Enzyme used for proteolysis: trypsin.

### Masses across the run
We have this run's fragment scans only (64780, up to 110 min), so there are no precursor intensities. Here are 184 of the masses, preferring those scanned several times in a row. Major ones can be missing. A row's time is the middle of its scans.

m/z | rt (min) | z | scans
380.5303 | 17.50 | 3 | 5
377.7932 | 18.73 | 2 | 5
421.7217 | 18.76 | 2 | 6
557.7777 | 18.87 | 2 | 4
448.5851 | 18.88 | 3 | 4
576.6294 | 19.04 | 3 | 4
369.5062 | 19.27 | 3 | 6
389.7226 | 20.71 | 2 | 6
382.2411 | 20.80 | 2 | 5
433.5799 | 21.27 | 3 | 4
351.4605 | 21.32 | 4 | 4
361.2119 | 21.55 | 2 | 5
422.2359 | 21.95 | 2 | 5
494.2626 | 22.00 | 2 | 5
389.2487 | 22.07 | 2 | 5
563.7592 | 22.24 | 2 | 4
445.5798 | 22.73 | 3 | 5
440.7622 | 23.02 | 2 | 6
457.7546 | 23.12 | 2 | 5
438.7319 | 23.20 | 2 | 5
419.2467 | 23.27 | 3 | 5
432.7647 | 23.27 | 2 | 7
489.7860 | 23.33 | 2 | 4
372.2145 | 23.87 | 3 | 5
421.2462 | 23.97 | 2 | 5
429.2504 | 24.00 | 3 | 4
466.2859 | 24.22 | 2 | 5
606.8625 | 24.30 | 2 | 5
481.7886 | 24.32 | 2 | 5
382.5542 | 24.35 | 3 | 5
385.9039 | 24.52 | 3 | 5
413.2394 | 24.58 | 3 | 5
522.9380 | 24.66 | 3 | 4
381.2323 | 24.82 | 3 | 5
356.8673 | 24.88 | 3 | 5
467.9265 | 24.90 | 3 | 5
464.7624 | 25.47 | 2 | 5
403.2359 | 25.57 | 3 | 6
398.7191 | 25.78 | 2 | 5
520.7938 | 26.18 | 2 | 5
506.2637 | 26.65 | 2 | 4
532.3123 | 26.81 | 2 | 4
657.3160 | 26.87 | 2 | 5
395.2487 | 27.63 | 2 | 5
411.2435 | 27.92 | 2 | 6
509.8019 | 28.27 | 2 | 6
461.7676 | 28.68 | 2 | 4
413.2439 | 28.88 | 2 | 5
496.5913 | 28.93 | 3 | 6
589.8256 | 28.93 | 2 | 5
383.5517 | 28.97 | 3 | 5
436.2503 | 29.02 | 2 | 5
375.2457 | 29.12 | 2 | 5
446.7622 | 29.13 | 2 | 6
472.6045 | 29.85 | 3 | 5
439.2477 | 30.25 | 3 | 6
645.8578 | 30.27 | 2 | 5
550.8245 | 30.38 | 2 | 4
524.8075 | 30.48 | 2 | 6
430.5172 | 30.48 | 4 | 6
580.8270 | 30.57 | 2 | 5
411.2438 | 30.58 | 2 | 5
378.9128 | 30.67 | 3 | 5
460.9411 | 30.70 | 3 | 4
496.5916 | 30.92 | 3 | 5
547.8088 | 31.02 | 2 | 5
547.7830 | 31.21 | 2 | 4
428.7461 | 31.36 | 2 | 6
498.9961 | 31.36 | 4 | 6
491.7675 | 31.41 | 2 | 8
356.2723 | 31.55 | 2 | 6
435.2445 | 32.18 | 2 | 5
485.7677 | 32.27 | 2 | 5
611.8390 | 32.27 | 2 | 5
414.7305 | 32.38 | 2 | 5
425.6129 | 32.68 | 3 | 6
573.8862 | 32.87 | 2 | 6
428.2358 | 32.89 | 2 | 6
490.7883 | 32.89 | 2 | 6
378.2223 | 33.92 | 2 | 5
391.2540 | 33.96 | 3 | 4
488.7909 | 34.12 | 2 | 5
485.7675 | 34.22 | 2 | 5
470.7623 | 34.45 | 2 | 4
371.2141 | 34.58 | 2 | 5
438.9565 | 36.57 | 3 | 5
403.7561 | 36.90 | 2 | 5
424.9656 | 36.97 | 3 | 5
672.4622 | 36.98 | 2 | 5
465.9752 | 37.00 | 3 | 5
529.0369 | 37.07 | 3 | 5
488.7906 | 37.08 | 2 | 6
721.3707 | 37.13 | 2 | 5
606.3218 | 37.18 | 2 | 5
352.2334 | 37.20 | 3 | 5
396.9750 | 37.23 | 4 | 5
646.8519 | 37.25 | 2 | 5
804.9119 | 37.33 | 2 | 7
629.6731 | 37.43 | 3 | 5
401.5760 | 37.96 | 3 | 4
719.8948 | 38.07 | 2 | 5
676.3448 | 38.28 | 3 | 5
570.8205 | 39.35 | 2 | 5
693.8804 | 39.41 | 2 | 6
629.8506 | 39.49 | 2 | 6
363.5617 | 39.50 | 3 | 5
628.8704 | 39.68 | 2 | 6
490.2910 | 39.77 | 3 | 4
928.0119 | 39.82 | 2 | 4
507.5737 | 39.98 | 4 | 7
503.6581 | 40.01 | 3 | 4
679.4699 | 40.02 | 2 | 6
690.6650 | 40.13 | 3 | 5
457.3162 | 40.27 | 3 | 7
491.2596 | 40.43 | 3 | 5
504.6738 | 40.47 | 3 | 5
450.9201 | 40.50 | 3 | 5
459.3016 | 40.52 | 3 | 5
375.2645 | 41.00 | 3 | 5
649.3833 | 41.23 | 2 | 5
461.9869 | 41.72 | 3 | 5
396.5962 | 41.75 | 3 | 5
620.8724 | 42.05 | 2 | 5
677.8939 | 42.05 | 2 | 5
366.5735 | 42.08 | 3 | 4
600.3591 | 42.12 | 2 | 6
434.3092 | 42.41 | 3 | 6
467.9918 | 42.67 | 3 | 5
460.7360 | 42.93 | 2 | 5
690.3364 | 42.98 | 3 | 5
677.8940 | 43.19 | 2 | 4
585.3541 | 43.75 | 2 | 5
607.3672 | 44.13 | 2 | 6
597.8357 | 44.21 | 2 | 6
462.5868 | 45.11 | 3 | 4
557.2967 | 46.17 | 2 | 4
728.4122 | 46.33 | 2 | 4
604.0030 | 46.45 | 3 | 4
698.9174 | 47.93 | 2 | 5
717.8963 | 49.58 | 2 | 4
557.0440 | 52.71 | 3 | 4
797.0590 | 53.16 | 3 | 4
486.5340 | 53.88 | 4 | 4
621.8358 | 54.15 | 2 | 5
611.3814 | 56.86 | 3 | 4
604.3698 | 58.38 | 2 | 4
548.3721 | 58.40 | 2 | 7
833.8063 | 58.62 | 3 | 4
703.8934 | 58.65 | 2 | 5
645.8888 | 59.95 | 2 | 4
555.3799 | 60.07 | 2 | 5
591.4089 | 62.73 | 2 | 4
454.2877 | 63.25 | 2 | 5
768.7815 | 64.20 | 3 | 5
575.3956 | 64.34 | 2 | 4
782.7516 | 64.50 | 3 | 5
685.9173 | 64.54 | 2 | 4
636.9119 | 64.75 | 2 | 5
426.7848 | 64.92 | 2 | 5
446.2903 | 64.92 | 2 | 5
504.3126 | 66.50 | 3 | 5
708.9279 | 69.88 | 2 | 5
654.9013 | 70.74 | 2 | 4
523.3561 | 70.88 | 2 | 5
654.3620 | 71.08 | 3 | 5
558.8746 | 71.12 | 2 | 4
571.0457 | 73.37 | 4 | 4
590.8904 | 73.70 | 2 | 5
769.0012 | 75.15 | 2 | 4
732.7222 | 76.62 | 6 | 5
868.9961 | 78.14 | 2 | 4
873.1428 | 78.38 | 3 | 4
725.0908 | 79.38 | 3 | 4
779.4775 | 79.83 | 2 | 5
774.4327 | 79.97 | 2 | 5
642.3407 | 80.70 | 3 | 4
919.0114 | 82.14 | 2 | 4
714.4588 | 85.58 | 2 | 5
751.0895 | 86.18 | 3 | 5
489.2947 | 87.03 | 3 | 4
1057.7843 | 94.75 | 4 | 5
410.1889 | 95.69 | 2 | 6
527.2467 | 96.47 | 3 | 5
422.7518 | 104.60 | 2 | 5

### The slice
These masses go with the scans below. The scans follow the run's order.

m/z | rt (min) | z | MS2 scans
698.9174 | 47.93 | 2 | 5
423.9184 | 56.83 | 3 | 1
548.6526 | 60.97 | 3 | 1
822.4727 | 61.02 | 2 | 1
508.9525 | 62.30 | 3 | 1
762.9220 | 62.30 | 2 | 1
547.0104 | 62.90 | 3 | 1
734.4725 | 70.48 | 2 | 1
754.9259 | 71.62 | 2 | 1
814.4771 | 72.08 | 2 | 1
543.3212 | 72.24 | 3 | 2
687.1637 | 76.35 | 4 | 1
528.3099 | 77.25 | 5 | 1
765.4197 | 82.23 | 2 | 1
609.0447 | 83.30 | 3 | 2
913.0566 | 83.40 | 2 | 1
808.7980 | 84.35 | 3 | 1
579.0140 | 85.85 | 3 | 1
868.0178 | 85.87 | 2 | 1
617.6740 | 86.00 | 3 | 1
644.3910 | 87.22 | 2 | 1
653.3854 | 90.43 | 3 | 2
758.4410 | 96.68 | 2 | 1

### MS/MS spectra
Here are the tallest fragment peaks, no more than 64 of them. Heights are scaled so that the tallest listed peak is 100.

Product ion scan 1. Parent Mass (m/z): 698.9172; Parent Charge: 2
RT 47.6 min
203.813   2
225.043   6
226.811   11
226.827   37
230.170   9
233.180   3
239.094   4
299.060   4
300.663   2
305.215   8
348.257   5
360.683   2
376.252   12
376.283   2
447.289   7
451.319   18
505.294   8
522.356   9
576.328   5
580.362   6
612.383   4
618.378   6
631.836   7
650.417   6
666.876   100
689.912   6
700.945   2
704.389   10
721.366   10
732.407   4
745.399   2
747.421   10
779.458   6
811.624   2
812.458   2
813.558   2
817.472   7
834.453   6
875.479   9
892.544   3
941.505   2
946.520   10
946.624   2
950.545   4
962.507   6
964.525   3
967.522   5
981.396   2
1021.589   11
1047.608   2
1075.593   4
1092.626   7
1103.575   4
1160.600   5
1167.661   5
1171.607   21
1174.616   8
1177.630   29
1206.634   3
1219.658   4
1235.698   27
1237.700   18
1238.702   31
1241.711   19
Candidate sequences:
1. [TMTpro]-AELEQAK[TMTpro]	firm
Fragment matches:
| m/z | ion |
|---|---|
| 305.215 | cleaved tag |
| 348.257 | a1 |
| 376.252 | b1 |
| 451.319 | y1 |
| 505.294 | b2 |
| 522.356 | y2 |
| 618.378 | b3 |
| 650.417 | y3 |
| 689.912 | precursor-H2O++ |
| 747.421 | b4 |
| 779.458 | y4 |
| 875.479 | b5 |
| 892.544 | y5 |
| 946.520 | b6 |
| 1021.589 | y6 |
Likely also present: [TMTpro]-SEAEIQLM[Oxidation]R [z=2] - b4 721.366, b5 834.453, b6 962.507, b7 1075.593

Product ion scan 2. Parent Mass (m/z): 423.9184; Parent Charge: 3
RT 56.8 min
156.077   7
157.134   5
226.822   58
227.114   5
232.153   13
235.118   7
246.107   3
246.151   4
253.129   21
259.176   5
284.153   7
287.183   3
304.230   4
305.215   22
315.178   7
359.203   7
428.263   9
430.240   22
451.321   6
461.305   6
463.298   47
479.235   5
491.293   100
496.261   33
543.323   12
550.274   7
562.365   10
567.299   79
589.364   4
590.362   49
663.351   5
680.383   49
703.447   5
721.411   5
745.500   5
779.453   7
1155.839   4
Candidate sequences:
1. [TMTpro]-WVLASRPH	firm
Fragment matches:
| m/z | ion |
|---|---|
| 156.077 | y1 |
| 235.118 | y2-H2O |
| 253.129 | y2 |
| 284.153 | y5++ |
| 305.215 | cleaved tag |
| 315.178 | int. ASR |
| 428.263 | int. LASR |
| 463.298 | a1 |
| 479.235 | y4-NH3 |
| 491.293 | b1 |
| 496.261 | y4 |
| 550.274 | y5-NH3 |
| 562.365 | a2 |
| 567.299 | y5 |
| 590.362 | b2 |
| 663.351 | y6-NH3 |
| 680.383 | y6 |
| 703.447 | b3 |
| 779.453 | y7 |

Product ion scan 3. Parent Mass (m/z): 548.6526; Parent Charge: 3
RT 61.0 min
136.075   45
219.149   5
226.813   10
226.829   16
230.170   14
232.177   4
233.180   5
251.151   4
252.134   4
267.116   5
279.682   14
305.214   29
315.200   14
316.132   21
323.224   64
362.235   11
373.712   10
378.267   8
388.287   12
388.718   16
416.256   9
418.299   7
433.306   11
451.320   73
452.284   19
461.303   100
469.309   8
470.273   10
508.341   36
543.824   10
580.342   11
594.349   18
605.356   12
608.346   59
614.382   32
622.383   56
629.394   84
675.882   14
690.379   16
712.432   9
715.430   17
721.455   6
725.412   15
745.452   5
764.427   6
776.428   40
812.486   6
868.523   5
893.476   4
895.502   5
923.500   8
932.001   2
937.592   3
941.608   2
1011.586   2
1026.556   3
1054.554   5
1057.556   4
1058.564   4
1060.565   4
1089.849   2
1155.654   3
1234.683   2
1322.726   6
Candidate sequences:
1. [TMTpro]-GVPAM[Oxidation]FVNGK[TMTpro]	firm
Fragment matches:
| m/z | ion |
|---|---|
| 305.214 | cleaved tag |
| 316.132 | int. PAM[Oxidation] |
| 362.235 | b1 |
| 433.306 | a2 |
| 451.320 | y1 |
| 461.303 | b2 |
| 508.341 | y2 |
| 605.356 | y3-NH3 |
| 622.383 | y3 |
| 629.394 | b4 |
| 712.432 | b5-CH4SO |
| 721.455 | y4 |
| 776.428 | b5 |
| 868.523 | y5 |
| 895.502 | a6 |
| 923.500 | b6 |

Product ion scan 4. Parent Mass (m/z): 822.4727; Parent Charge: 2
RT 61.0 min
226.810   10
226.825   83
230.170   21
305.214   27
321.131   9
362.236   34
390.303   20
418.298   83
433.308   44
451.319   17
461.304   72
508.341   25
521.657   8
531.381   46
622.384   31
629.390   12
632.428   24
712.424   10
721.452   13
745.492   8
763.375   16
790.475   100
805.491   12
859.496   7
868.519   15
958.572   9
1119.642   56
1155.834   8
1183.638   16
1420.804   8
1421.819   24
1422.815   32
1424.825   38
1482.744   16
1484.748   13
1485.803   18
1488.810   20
The same neutral mass as scan 3, at another charge and at about the same time. Shared peaks include scan 3's b1, b2, b4, y1, y2, y3, y4 and y5.
Candidate sequences:
1. [TMTpro]-GVPAM[Oxidation]FVNGK[TMTpro]	firm
Fragment matches:
| m/z | ion |
|---|---|
| 305.214 | cleaved tag |
| 362.236 | b1 |
| 433.308 | a2 |
| 451.319 | y1 |
| 461.304 | b2 |
| 508.341 | y2 |
| 622.384 | y3 |
| 629.390 | b4 |
| 721.452 | y4 |
| 790.475 | precursor-CH4SO++ |
| 859.496 | b6-CH4SO |
| 868.519 | y5 |
| 958.572 | b7-CH4SO |
| 1119.642 | y8-CH4SO |
| 1183.638 | y8 |

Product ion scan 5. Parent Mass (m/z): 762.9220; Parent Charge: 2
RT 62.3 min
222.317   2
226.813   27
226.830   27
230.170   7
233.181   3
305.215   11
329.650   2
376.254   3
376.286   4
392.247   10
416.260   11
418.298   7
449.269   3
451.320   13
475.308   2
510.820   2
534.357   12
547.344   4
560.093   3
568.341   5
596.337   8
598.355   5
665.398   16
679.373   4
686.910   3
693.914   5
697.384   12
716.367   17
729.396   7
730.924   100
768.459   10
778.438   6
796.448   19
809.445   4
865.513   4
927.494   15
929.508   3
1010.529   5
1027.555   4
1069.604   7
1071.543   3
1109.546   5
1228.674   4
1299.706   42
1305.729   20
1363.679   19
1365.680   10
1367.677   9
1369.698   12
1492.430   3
Candidate sequences:
1. [TMTpro]-SGFTVMM[Oxidation]K[TMTpro]	firm
Fragment matches:
| m/z | ion |
|---|---|
| 305.215 | cleaved tag |
| 392.247 | b1 |
| 449.269 | b2 |
| 451.320 | y1 |
| 534.357 | y2-CH4SO |
| 568.341 | a3 |
| 596.337 | b3 |
| 598.355 | y2 |
| 665.398 | y3-CH4SO |
| 679.373 | b4-H2O |
| 697.384 | b4 |
| 729.396 | y3 |
| 730.924 | precursor-CH4SO++ |
| 768.459 | a5 |
| 778.438 | b5-H2O |
| 796.448 | b5 |
| 865.513 | y5-CH4SO |
| 927.494 | b6 |
| 929.508 | y5 |
| 1010.529 | b7-CH4SO |
| 1069.604 | y7-CH4SO |

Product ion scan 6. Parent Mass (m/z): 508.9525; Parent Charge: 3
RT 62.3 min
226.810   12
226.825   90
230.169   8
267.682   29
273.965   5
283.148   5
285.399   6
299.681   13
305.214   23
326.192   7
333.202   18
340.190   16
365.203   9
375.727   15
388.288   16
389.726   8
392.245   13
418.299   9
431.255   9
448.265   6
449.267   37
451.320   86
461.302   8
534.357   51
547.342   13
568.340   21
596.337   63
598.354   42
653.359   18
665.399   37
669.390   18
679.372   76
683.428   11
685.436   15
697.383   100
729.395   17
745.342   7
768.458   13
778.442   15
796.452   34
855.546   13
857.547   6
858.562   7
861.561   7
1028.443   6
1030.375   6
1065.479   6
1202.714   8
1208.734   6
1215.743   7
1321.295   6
The same neutral mass as scan 5, in a different charge state and at about the same time. The peaks in common include that scan's b1, b2, b3, b4, b5, y1, y2 and y3.
Candidate sequences:
1. [TMTpro]-SGFTVMM[Oxidation]K[TMTpro]	firm
Fragment matches:
| m/z | ion |
|---|---|
| 267.682 | y2-CH4SO++ |
| 299.681 | y2++ |
| 305.214 | cleaved tag |
| 333.202 | y3-CH4SO++ |
| 365.203 | y3++ |
| 392.245 | b1 |
| 431.255 | b2-H2O |
| 449.267 | b2 |
| 451.320 | y1 |
| 534.357 | y2-CH4SO |
| 568.340 | a3 |
| 596.337 | b3 |
| 598.354 | y2 |
| 665.399 | y3-CH4SO |
| 669.390 | a4 |
| 679.372 | b4-H2O |
| 697.383 | b4 |
| 729.395 | y3 |
| 768.458 | a5 |
| 778.442 | b5-H2O |
| 796.452 | b5 |

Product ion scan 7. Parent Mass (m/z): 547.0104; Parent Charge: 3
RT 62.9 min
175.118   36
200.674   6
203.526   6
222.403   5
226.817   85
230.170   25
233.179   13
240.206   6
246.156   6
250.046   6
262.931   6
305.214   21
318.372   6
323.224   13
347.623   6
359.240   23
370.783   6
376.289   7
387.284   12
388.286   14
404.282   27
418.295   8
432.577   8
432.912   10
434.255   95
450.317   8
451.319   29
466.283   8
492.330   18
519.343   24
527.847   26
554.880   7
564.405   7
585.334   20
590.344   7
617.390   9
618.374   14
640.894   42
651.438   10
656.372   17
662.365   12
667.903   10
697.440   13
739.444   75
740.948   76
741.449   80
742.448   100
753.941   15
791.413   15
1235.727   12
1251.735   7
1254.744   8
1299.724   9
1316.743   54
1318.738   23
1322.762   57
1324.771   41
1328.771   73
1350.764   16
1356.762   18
Candidate sequences:
1. [TMTpro]-VFK[TMTpro]APELAR	firm
Fragment matches:
| m/z | ion |
|---|---|
| 175.118 | y1 |
| 246.156 | y2 |
| 305.214 | cleaved tag |
| 359.240 | y3 |
| 376.289 | a1 |
| 404.282 | b1 |
| 492.330 | b3++ |
| 527.847 | b4++ |
| 585.334 | y5 |
| 618.374 | y8++ |
| 640.894 | b6++ |
| 656.372 | y6 |
| 697.440 | b7++ |

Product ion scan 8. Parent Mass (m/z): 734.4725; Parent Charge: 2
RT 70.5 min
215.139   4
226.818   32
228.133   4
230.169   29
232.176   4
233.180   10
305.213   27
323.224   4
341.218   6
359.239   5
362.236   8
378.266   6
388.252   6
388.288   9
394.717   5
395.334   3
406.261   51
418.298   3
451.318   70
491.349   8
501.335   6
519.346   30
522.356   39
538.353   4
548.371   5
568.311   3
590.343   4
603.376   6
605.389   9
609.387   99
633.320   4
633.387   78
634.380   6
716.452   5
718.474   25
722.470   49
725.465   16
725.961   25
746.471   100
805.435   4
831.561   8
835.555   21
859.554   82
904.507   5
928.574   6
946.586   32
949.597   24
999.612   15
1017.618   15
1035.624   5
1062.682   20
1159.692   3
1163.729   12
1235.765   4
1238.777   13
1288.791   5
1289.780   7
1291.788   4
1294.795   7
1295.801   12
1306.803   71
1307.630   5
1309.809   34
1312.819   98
Candidate sequences:
1. [TMTpro]-TLNLISAK[TMTpro]	firm
Fragment matches:
| m/z | ion |
|---|---|
| 228.133 | int. LN |
| 305.213 | cleaved tag |
| 341.218 | int. LNL |
| 378.266 | a1 |
| 406.261 | b1 |
| 451.318 | y1 |
| 491.349 | a2 |
| 501.335 | b2-H2O |
| 519.346 | b2 |
| 522.356 | y2 |
| 605.389 | a3 |
| 609.387 | y3 |
| 633.387 | b3 |
| 718.474 | a4 |
| 722.470 | y4 |
| 725.465 | precursor-H2O++ |
| 725.961 | precursor-NH3++ |
| 746.471 | b4 |
| 831.561 | a5 |
| 835.555 | y5 |
| 859.554 | b5 |
| 928.574 | b6-H2O |
| 946.586 | b6 |
| 949.597 | y6 |
| 999.612 | b7-H2O |
| 1017.618 | b7 |
| 1062.682 | y7 |
Likely also present: [TMTpro]-DLGNTVIVVEHDEDAIR [z=3] - y3 359.239, b3 590.343, b5 805.435, b6 904.507

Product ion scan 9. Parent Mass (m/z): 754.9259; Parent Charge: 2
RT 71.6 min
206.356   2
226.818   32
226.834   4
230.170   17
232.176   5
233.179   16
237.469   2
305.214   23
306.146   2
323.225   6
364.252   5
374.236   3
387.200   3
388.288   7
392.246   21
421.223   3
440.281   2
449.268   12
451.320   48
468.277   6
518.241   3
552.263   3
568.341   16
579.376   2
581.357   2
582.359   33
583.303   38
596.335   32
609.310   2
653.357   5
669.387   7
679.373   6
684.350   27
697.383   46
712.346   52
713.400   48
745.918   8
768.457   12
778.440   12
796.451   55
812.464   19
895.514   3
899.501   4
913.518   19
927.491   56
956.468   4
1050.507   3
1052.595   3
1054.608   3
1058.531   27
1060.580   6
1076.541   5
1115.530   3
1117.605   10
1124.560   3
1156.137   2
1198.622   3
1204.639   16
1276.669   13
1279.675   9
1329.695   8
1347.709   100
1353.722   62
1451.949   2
Relative to scan 5, the neutral mass is about 15.99 Da lighter. Recurring here: scan 5's b1, b2, b3, b4, b5, b6 and y1. Moved by the same mass: that scan's y2 to 582.359, y3 to 713.400, y5 to 913.518.
Candidate sequences:
1. [TMTpro]-SGFTVMMK[TMTpro]	firm
Fragment matches:
| m/z | ion |
|---|---|
| 305.214 | cleaved tag |
| 306.146 | int. GFT |
| 364.252 | a1 |
| 392.246 | b1 |
| 449.268 | b2 |
| 451.320 | y1 |
| 568.341 | a3 |
| 582.359 | y2 |
| 596.335 | b3 |
| 669.387 | a4 |
| 679.373 | b4-H2O |
| 697.383 | b4 |
| 713.400 | y3 |
| 745.918 | precursor-H2O++ |
| 768.457 | a5 |
| 778.440 | b5-H2O |
| 796.451 | b5 |
| 812.464 | y4 |
| 895.514 | y5-H2O |
| 899.501 | a6 |
| 913.518 | y5 |
| 927.491 | b6 |
| 1058.531 | b7 |
| 1060.580 | y6 |
| 1117.605 | y7 |

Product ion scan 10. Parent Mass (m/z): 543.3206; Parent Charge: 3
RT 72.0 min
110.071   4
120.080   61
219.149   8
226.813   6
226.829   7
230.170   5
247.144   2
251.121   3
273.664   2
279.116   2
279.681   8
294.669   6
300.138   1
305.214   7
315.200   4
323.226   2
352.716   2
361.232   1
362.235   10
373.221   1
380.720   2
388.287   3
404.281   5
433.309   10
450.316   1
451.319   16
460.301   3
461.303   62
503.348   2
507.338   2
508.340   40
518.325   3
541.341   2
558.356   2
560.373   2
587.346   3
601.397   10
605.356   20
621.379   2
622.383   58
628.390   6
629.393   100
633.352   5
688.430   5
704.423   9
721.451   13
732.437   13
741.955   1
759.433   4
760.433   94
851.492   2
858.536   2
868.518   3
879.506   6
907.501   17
Relative to scan 4, the neutral mass is about 15.99 Da lighter. Shared peaks include that scan's b1, b2, b4, y1, y2, y3, y4 and y5.
Candidate sequences:
1. [TMTpro]-GVPAMFVNGK[TMTpro]	firm
Fragment matches:
| m/z | ion |
|---|---|
| 120.080 | Imm-F |
| 219.149 | int. FV-CO |
| 247.144 | int. FV |
| 251.121 | int. MF-CO |
| 279.116 | int. MF |
| 300.138 | int. PAM |
| 305.214 | cleaved tag |
| 352.716 | y4-NH3++ |
| 361.232 | y4++ |
| 362.235 | b1 |
| 433.309 | a2 |
| 451.319 | y1 |
| 461.303 | b2 |
| 508.340 | y2 |
| 558.356 | b3 |
| 601.397 | a4 |
| 605.356 | y3-NH3 |
| 622.383 | y3 |
| 629.393 | b4 |
| 704.423 | y4-NH3 |
| 721.451 | y4 |
| 732.437 | a5 |
| 760.433 | b5 |
| 851.492 | y5-NH3 |
| 868.518 | y5 |
| 879.506 | a6 |
| 907.501 | b6 |

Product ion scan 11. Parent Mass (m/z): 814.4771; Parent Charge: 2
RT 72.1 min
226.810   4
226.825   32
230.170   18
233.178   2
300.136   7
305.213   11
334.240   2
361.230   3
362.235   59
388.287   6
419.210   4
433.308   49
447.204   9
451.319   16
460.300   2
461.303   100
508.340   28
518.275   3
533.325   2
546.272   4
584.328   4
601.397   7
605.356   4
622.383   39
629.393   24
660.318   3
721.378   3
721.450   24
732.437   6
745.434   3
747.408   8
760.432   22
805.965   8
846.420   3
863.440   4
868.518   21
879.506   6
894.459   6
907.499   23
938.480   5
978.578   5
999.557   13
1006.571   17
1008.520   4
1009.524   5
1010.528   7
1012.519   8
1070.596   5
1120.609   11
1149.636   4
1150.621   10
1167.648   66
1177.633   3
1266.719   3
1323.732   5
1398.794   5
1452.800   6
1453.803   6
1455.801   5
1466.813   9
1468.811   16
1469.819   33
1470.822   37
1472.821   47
Same neutral mass as scan 10, in a different charge state and at about the same time. Recurring here: scan 10's b4, b5, b6, y1, y2, y3, y4 and y5.
Candidate sequences:
1. [TMTpro]-GVPAMFVNGK[TMTpro]	firm
Fragment matches:
| m/z | ion |
|---|---|
| 300.136 | int. PAM |
| 305.213 | cleaved tag |
| 334.240 | a1 |
| 362.235 | b1 |
| 433.308 | a2 |
| 447.204 | int. PAMF |
| 451.319 | y1 |
| 461.303 | b2 |
| 508.340 | y2 |
| 546.272 | int. PAMFV |
| 584.328 | y8++ |
| 601.397 | a4 |
| 605.356 | y3-NH3 |
| 622.383 | y3 |
| 629.393 | b4 |
| 660.318 | int. PAMFVN |
| 721.450 | y4 |
| 732.437 | a5 |
| 760.432 | b5 |
| 805.965 | precursor-NH3++ |
| 868.518 | y5 |
| 879.506 | a6 |
| 907.499 | b6 |
| 978.578 | a7 |
| 999.557 | y6 |
| 1006.571 | b7 |
| 1070.596 | y7 |
| 1120.609 | b8 |
| 1149.636 | a9 |
| 1150.621 | y8-NH3 |
| 1167.648 | y8 |
| 1177.633 | b9 |
| 1266.719 | y9 |

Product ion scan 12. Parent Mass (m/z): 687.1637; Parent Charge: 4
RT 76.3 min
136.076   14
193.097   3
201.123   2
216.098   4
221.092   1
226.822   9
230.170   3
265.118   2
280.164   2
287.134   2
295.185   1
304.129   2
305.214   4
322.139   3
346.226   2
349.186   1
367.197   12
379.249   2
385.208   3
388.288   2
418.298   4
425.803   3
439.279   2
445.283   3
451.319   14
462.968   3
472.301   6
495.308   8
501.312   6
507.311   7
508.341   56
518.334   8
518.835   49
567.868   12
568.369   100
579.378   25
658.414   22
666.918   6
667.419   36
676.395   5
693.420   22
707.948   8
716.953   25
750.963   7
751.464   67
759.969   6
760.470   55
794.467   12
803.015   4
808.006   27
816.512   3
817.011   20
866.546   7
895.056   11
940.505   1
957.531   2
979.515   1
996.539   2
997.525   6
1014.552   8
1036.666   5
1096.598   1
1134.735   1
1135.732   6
Candidate sequences:
1. [TMTpro]-IK[TMTpro]ADVPTVSLVGYTNAGK[TMTpro]	firm
Fragment matches:
| m/z | ion |
|---|---|
| 136.076 | Imm-Y |
| 193.097 | int. GY-CO |
| 201.123 | int. TV |
| 216.098 | int. TN |
| 221.092 | int. GY |
| 265.118 | int. YT |
| 287.134 | int. TNA |
| 304.129 | int. GYT-H2O |
| 305.214 | cleaved tag |
| 322.139 | int. GYT |
| 385.208 | int. PTVS |
| 418.298 | b1 |
| 425.803 | b2++ |
| 451.319 | y1 |
| 508.341 | y2 |
| 518.835 | b4++ |
| 568.369 | b5++ |
| 579.378 | y3 |
| 658.414 | b7-H2O++ |
| 667.419 | b7++ |
| 676.395 | y4-NH3 |
| 693.420 | y4 |
| 707.948 | b8-H2O++ |
| 716.953 | b8++ |
| 751.464 | b9-H2O++ |
| 760.470 | b9++ |
| 794.467 | y5 |
| 808.006 | b10-H2O++ |
| 817.011 | b10++ |
| 866.546 | b11++ |
| 895.056 | b12++ |
| 940.505 | y6-NH3 |
| 957.531 | y6 |
| 996.539 | y7-H2O |
| 997.525 | y7-NH3 |
| 1014.552 | y7 |
| 1036.666 | b4 |
| 1096.598 | y8-NH3 |
| 1135.732 | b5 |

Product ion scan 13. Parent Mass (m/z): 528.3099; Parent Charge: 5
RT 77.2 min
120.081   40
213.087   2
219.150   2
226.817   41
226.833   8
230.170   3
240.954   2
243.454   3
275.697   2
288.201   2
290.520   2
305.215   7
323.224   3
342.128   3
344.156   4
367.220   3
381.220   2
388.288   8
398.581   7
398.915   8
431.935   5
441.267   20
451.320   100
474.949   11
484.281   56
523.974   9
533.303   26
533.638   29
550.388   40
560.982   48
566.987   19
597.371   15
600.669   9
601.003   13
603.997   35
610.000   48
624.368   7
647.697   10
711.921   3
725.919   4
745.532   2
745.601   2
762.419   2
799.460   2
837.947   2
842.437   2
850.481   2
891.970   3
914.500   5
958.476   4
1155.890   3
Candidate sequences:
1. [TMTpro]-FATHK[TMTpro]QEFTELFVK[TMTpro]	firm
Fragment matches:
| m/z | ion |
|---|---|
| 120.081 | Imm-F |
| 275.697 | y2++ |
| 305.215 | cleaved tag |
| 381.220 | b4++ |
| 398.581 | b5+++ |
| 398.915 | b5+++ isotope |
| 441.267 | b6+++ |
| 451.320 | y1 |
| 484.281 | b7+++ |
| 533.303 | b8+++ |
| 533.638 | b8+++ isotope |
| 550.388 | y2 |
| 566.987 | b9+++ |
| 597.371 | b5++ |
| 610.000 | b10+++ |
| 624.368 | b3 |
| 647.697 | b11+++ |
| 725.919 | b7++ |
| 799.460 | b8++ |
| 914.500 | b10++ |

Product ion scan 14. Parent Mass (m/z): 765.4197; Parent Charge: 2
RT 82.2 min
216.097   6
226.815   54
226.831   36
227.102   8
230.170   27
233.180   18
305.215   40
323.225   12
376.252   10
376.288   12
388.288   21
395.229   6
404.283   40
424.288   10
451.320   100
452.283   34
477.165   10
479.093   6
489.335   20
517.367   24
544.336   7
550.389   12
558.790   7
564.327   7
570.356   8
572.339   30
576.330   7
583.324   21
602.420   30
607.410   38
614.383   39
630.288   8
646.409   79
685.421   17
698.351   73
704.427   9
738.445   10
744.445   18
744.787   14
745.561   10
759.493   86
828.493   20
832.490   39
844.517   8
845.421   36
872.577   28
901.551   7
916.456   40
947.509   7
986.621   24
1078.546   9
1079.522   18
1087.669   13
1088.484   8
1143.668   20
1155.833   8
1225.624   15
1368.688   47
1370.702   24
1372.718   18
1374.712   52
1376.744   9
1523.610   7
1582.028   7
Candidate sequences:
1. [TMTpro]-FMDFAYK[TMTpro]	firm
Fragment matches:
| m/z | ion |
|---|---|
| 305.215 | cleaved tag |
| 424.288 | a1 |
| 451.320 | y1 |
| 452.283 | b1 |
| 583.324 | b2 |
| 614.383 | y2 |
| 685.421 | y3 |
| 698.351 | b3 |
| 832.490 | y4 |
| 845.421 | b4 |
| 916.456 | b5 |
| 947.509 | y5 |
| 1079.522 | b6 |

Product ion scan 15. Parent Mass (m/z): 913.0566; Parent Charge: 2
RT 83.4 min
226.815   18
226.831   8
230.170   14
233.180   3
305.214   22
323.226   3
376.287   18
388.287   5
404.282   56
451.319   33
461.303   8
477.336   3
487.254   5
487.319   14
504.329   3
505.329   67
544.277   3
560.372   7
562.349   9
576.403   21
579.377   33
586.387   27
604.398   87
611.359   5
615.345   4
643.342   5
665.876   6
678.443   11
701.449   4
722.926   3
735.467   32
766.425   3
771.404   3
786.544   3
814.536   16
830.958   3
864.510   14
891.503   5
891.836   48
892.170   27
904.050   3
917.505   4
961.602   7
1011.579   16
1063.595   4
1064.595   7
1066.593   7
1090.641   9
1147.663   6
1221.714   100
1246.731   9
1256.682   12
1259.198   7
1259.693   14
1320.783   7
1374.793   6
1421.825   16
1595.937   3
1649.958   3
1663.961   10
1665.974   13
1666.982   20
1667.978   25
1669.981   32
Candidate sequences:
1. [TMTpro]-VTVPLFEGVQK[TMTpro]	firm
Fragment matches:
| m/z | ion |
|---|---|
| 305.214 | cleaved tag |
| 376.287 | a1 |
| 404.282 | b1 |
| 451.319 | y1 |
| 477.336 | a2 |
| 487.254 | int. PLFE |
| 487.319 | b2-H2O |
| 505.329 | b2 |
| 544.277 | int. PLFEG |
| 562.349 | y2-NH3 |
| 576.403 | a3 |
| 579.377 | y2 |
| 586.387 | b3-H2O |
| 604.398 | b3 |
| 611.359 | y8++ |
| 643.342 | int. PLFEGV |
| 678.443 | y3 |
| 701.449 | b4 |
| 735.467 | y4 |
| 786.544 | a5 |
| 814.536 | b5 |
| 864.510 | y5 |
| 904.050 | precursor-H2O++ |
| 961.602 | b6 |
| 1011.579 | y6 |
| 1090.641 | b7 |
| 1147.663 | b8 |
| 1221.714 | y8 |
| 1246.731 | b9 |
| 1320.783 | y9 |
| 1374.793 | b10 |
| 1421.825 | y10 |

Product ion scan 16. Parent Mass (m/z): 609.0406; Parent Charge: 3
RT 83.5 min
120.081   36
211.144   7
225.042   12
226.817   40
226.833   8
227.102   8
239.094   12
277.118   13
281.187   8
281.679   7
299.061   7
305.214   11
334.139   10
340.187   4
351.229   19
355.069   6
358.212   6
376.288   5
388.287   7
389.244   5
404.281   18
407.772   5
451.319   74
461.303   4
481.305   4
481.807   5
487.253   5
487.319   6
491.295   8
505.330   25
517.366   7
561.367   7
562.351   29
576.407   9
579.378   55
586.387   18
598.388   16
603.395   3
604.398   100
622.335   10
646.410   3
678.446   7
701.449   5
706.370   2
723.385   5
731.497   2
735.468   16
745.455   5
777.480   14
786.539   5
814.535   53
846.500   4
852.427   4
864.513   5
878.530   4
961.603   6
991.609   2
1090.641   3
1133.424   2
The same neutral mass as scan 15, at another charge and at about the same time. The peaks in common include scan 15's b5, b6, b7, y1, y2, y3, y4 and y5.
Candidate sequences:
1. [TMTpro]-VTVPLFEGVQK[TMTpro]	firm
Fragment matches:
| m/z | ion |
|---|---|
| 120.081 | Imm-F |
| 211.144 | int. PL |
| 277.118 | int. FE |
| 281.679 | y2-NH3++ |
| 305.214 | cleaved tag |
| 334.139 | int. FEG |
| 358.212 | int. PLF |
| 376.288 | a1 |
| 404.281 | b1 |
| 451.319 | y1 |
| 487.253 | int. PLFE |
| 487.319 | b2-H2O |
| 505.330 | b2 |
| 561.367 | y2-H2O |
| 562.351 | y2-NH3 |
| 576.407 | a3 |
| 579.378 | y2 |
| 586.387 | b3-H2O |
| 604.398 | b3 |
| 678.446 | y3 |
| 701.449 | b4 |
| 735.468 | y4 |
| 786.539 | a5 |
| 814.535 | b5 |
| 846.500 | y5-H2O |
| 864.513 | y5 |
| 961.603 | b6 |
| 1090.641 | b7 |

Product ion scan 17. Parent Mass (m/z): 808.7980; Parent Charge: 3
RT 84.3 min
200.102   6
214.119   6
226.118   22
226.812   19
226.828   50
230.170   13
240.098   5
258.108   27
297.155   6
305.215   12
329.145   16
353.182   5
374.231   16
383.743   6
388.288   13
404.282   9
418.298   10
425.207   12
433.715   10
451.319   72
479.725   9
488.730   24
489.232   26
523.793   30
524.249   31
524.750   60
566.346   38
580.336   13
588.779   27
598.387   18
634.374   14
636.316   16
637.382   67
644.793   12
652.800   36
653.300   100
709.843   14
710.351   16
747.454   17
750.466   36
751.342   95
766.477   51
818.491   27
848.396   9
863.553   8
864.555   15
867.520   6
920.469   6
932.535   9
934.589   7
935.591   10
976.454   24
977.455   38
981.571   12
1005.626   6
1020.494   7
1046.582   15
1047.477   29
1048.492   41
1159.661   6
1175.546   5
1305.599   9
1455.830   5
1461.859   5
Candidate sequences:
1. [TMTpro]-LDTIANNLANVNTPAFK[TMTpro]	firm
Fragment matches:
| m/z | ion |
|---|---|
| 305.215 | cleaved tag |
| 383.743 | y4++ |
| 418.298 | b1 |
| 451.319 | y1 |
| 598.387 | y2 |
| 634.374 | b3 |
| 747.454 | b4 |
| 766.477 | y4 |
| 818.491 | b5 |
| 867.520 | y5 |
| 932.535 | b6 |
| 981.571 | y6 |
| 1046.582 | b7 |
| 1159.661 | b8 |
Likely also present: [TMTpro]-SEDDPQAQELAALIADK[TMTpro] [z=3] - y2 566.346, b3 636.316, y3 637.382, y4 750.466, b4 751.342, b5 848.396, y5 863.553, y6 934.589, b6 976.454, y7 1005.626, b8 1175.546

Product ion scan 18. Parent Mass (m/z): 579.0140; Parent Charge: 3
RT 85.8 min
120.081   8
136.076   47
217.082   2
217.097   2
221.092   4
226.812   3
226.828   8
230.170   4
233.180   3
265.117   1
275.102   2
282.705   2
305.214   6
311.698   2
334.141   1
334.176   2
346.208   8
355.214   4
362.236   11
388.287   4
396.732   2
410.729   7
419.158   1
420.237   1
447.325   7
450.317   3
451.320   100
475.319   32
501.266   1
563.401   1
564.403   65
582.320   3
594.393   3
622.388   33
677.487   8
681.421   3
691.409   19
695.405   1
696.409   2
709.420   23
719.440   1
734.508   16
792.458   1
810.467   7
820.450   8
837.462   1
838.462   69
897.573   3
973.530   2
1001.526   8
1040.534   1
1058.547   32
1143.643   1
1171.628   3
Candidate sequences:
1. [TMTpro]-GIFSEYGLLK[TMTpro]	firm
Fragment matches:
| m/z | ion |
|---|---|
| 120.081 | Imm-F |
| 136.076 | Imm-Y |
| 217.082 | int. SE |
| 221.092 | int. YG |
| 282.705 | y2++ |
| 305.214 | cleaved tag |
| 334.176 | int. YGL |
| 362.236 | b1 |
| 447.325 | a2 |
| 451.320 | y1 |
| 475.319 | b2 |
| 564.403 | y2 |
| 594.393 | a3 |
| 622.388 | b3 |
| 677.487 | y3 |
| 681.421 | a4 |
| 691.409 | b4-H2O |
| 709.420 | b4 |
| 734.508 | y4 |
| 810.467 | a5 |
| 820.450 | b5-H2O |
| 838.462 | b5 |
| 897.573 | y5 |
| 973.530 | a6 |
| 1001.526 | b6 |
| 1040.534 | b7-H2O |
| 1058.547 | b7 |
| 1143.643 | a8 |
| 1171.628 | b8 |

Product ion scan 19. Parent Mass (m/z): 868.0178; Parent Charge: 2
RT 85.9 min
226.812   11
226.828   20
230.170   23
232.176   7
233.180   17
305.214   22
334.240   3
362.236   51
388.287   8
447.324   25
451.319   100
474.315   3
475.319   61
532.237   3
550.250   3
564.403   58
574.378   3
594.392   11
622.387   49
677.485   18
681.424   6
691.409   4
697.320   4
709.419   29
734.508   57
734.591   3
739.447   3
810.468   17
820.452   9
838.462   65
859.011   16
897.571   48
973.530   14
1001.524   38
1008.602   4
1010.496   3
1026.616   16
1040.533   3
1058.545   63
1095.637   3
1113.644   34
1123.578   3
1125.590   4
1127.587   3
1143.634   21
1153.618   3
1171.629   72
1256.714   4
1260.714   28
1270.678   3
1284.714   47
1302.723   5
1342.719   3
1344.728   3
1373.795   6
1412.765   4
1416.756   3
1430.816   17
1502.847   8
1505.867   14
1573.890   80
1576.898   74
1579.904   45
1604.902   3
The same neutral mass as scan 18, in a different charge state and at about the same time. Recurring here: scan 18's b6, b7, b8, y1, y2, y3, y4 and y5.
Candidate sequences:
1. [TMTpro]-GIFSEYGLLK[TMTpro]	firm
Fragment matches:
| m/z | ion |
|---|---|
| 305.214 | cleaved tag |
| 334.240 | a1 |
| 362.236 | b1 |
| 447.324 | a2 |
| 451.319 | y1 |
| 475.319 | b2 |
| 564.403 | y2 |
| 594.392 | a3 |
| 622.387 | b3 |
| 677.485 | y3 |
| 681.424 | a4 |
| 691.409 | b4-H2O |
| 709.419 | b4 |
| 734.508 | y4 |
| 810.468 | a5 |
| 820.452 | b5-H2O |
| 838.462 | b5 |
| 859.011 | precursor-H2O++ |
| 897.571 | y5 |
| 973.530 | a6 |
| 1001.524 | b6 |
| 1008.602 | y6-H2O |
| 1026.616 | y6 |
| 1040.533 | b7-H2O |
| 1058.545 | b7 |
| 1095.637 | y7-H2O |
| 1113.644 | y7 |
| 1143.634 | a8 |
| 1153.618 | b8-H2O |
| 1171.629 | b8 |
| 1256.714 | a9 |
| 1260.714 | y8 |
| 1284.714 | b9 |
| 1373.795 | y9 |

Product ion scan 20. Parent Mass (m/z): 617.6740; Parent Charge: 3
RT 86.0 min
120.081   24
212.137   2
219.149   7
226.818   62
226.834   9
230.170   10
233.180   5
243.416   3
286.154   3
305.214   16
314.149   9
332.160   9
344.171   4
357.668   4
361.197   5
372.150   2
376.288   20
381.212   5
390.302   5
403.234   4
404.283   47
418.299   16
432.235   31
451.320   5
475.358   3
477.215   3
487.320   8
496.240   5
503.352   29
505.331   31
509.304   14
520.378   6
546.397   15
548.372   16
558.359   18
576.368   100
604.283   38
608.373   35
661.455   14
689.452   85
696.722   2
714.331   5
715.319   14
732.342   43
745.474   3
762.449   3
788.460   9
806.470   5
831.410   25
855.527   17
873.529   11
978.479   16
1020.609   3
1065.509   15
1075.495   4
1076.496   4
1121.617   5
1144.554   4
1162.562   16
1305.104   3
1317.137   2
Candidate sequences:
1. [TMTpro]-LSALPSFVQGDAWR	firm
Fragment matches:
| m/z | ion |
|---|---|
| 120.081 | Imm-F |
| 305.214 | cleaved tag |
| 314.149 | int. PSF-H2O |
| 332.160 | int. PSF |
| 344.171 | y2-NH3 |
| 357.668 | y6-H2O++ |
| 361.197 | y2 |
| 372.150 | int. QGDA |
| 390.302 | a1 |
| 418.299 | b1 |
| 432.235 | y3 |
| 487.320 | b2-H2O |
| 505.331 | b2 |
| 548.372 | a3 |
| 558.359 | b3-H2O |
| 576.368 | b3 |
| 604.283 | y5 |
| 661.455 | a4 |
| 689.452 | b4 |
| 714.331 | y6-H2O |
| 715.319 | y6-NH3 |
| 732.342 | y6 |
| 831.410 | y7 |
| 855.527 | b6-H2O |
| 873.529 | b6 |
| 978.479 | y8 |
| 1020.609 | b7 |
| 1065.509 | y9 |
| 1144.554 | y10-H2O |
| 1162.562 | y10 |

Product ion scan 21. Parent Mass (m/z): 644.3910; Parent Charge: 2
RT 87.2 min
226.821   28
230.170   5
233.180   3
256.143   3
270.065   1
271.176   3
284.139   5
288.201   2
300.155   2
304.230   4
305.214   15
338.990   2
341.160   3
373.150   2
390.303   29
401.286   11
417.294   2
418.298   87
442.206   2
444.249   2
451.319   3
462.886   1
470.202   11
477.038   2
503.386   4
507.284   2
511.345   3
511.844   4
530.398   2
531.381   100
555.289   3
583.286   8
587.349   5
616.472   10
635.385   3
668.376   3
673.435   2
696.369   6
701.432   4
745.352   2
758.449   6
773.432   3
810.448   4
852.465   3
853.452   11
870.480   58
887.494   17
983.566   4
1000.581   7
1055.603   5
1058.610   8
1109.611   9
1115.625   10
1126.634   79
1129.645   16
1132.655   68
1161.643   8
Candidate sequences:
1. [TMTpro]-LPWGELLR	firm
Fragment matches:
| m/z | ion |
|---|---|
| 271.176 | y2-NH3 |
| 288.201 | y2 |
| 300.155 | int. GEL |
| 305.214 | cleaved tag |
| 341.160 | int. PWG |
| 373.150 | int. WGE |
| 390.303 | a1 |
| 401.286 | y3 |
| 418.298 | b1 |
| 470.202 | int. PWGE |
| 583.286 | int. PWGEL |
| 587.349 | y5 |
| 635.385 | precursor-H2O++ |
| 673.435 | a3 |
| 696.369 | int. PWGELL |
| 701.432 | b3 |
| 758.449 | b4 |
| 773.432 | y6 |
| 852.465 | y7-H2O |
| 853.452 | y7-NH3 |
| 870.480 | y7 |
| 887.494 | b5 |
| 1000.581 | b6 |

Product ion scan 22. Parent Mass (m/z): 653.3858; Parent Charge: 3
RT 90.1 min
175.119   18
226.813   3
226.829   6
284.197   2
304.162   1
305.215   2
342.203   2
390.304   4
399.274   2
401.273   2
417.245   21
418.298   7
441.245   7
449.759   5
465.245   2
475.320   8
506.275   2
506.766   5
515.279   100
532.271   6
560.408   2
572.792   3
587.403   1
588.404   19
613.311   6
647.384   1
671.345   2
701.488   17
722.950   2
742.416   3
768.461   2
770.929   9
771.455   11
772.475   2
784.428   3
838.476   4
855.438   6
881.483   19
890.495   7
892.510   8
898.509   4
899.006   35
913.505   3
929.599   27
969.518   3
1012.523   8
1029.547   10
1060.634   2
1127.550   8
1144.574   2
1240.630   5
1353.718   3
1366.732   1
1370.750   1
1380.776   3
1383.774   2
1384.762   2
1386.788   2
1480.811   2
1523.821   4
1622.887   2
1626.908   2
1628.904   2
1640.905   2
Candidate sequences:
1. [TMTpro]-IGLLLDMPLRDIER	firm
Fragment matches:
| m/z | ion |
|---|---|
| 175.119 | y1 |
| 284.197 | int. GLL |
| 304.162 | y2 |
| 305.215 | cleaved tag |
| 342.203 | int. LLD |
| 390.304 | a1 |
| 417.245 | y3 |
| 418.298 | b1 |
| 441.245 | y7-NH3++ |
| 449.759 | y7++ |
| 475.320 | b2 |
| 506.275 | y8-H2O++ |
| 506.766 | y8-NH3++ |
| 515.279 | y8++ |
| 532.271 | y4 |
| 560.408 | a3 |
| 572.792 | y9++ |
| 588.404 | b3 |
| 647.384 | precursor-H2O+++ |
| 671.345 | y5-NH3 |
| 701.488 | b4 |
| 742.416 | y12++ |
| 770.929 | y13++ |
| 771.455 | b11++ |
| 784.428 | y6-NH3 |
| 881.483 | y7-NH3 |
| 892.510 | b13++ |
| 898.509 | y7 |
| 929.599 | b6 |
| 1012.523 | y8-NH3 |
| 1029.547 | y8 |
| 1060.634 | b7 |
| 1127.550 | y9-NH3 |
| 1144.574 | y9 |
| 1240.630 | y10-NH3 |
| 1353.718 | y11-NH3 |
| 1370.750 | y11 |
| 1523.821 | y13-NH3 |

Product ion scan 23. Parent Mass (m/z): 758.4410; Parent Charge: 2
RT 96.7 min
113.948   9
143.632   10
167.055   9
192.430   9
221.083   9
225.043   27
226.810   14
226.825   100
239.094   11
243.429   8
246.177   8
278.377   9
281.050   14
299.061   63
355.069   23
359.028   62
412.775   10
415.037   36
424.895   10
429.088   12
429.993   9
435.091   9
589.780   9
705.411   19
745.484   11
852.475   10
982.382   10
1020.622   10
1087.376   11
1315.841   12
Candidate sequences: no reliable match

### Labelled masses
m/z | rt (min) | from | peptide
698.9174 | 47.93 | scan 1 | [TMTpro]-AELEQAK[TMTpro]
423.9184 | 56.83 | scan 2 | [TMTpro]-WVLASRPH
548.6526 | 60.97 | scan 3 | [TMTpro]-GVPAM[Oxidation]FVNGK[TMTpro]
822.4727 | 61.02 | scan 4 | [TMTpro]-GVPAM[Oxidation]FVNGK[TMTpro]
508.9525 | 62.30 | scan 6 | [TMTpro]-SGFTVMM[Oxidation]K[TMTpro]
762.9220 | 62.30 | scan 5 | [TMTpro]-SGFTVMM[Oxidation]K[TMTpro]
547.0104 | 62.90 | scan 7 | [TMTpro]-VFK[TMTpro]APELAR
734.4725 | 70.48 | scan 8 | [TMTpro]-TLNLISAK[TMTpro]
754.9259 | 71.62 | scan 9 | [TMTpro]-SGFTVMMK[TMTpro]
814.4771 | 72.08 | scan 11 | [TMTpro]-GVPAMFVNGK[TMTpro]
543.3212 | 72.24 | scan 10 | [TMTpro]-GVPAMFVNGK[TMTpro]
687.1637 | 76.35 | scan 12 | [TMTpro]-IK[TMTpro]ADVPTVSLVGYTNAGK[TMTpro]
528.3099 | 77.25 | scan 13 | [TMTpro]-FATHK[TMTpro]QEFTELFVK[TMTpro]
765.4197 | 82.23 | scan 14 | [TMTpro]-FMDFAYK[TMTpro]
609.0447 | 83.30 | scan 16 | [TMTpro]-VTVPLFEGVQK[TMTpro]
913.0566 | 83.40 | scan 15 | [TMTpro]-VTVPLFEGVQK[TMTpro]
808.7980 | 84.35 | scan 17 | [TMTpro]-LDTIANNLANVNTPAFK[TMTpro]
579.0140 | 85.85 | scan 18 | [TMTpro]-GIFSEYGLLK[TMTpro]
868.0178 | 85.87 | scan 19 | [TMTpro]-GIFSEYGLLK[TMTpro]
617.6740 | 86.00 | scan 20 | [TMTpro]-LSALPSFVQGDAWR
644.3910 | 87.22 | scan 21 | [TMTpro]-LPWGELLR
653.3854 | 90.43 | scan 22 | [TMTpro]-IGLLLDMPLRDIER
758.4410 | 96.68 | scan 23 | unknown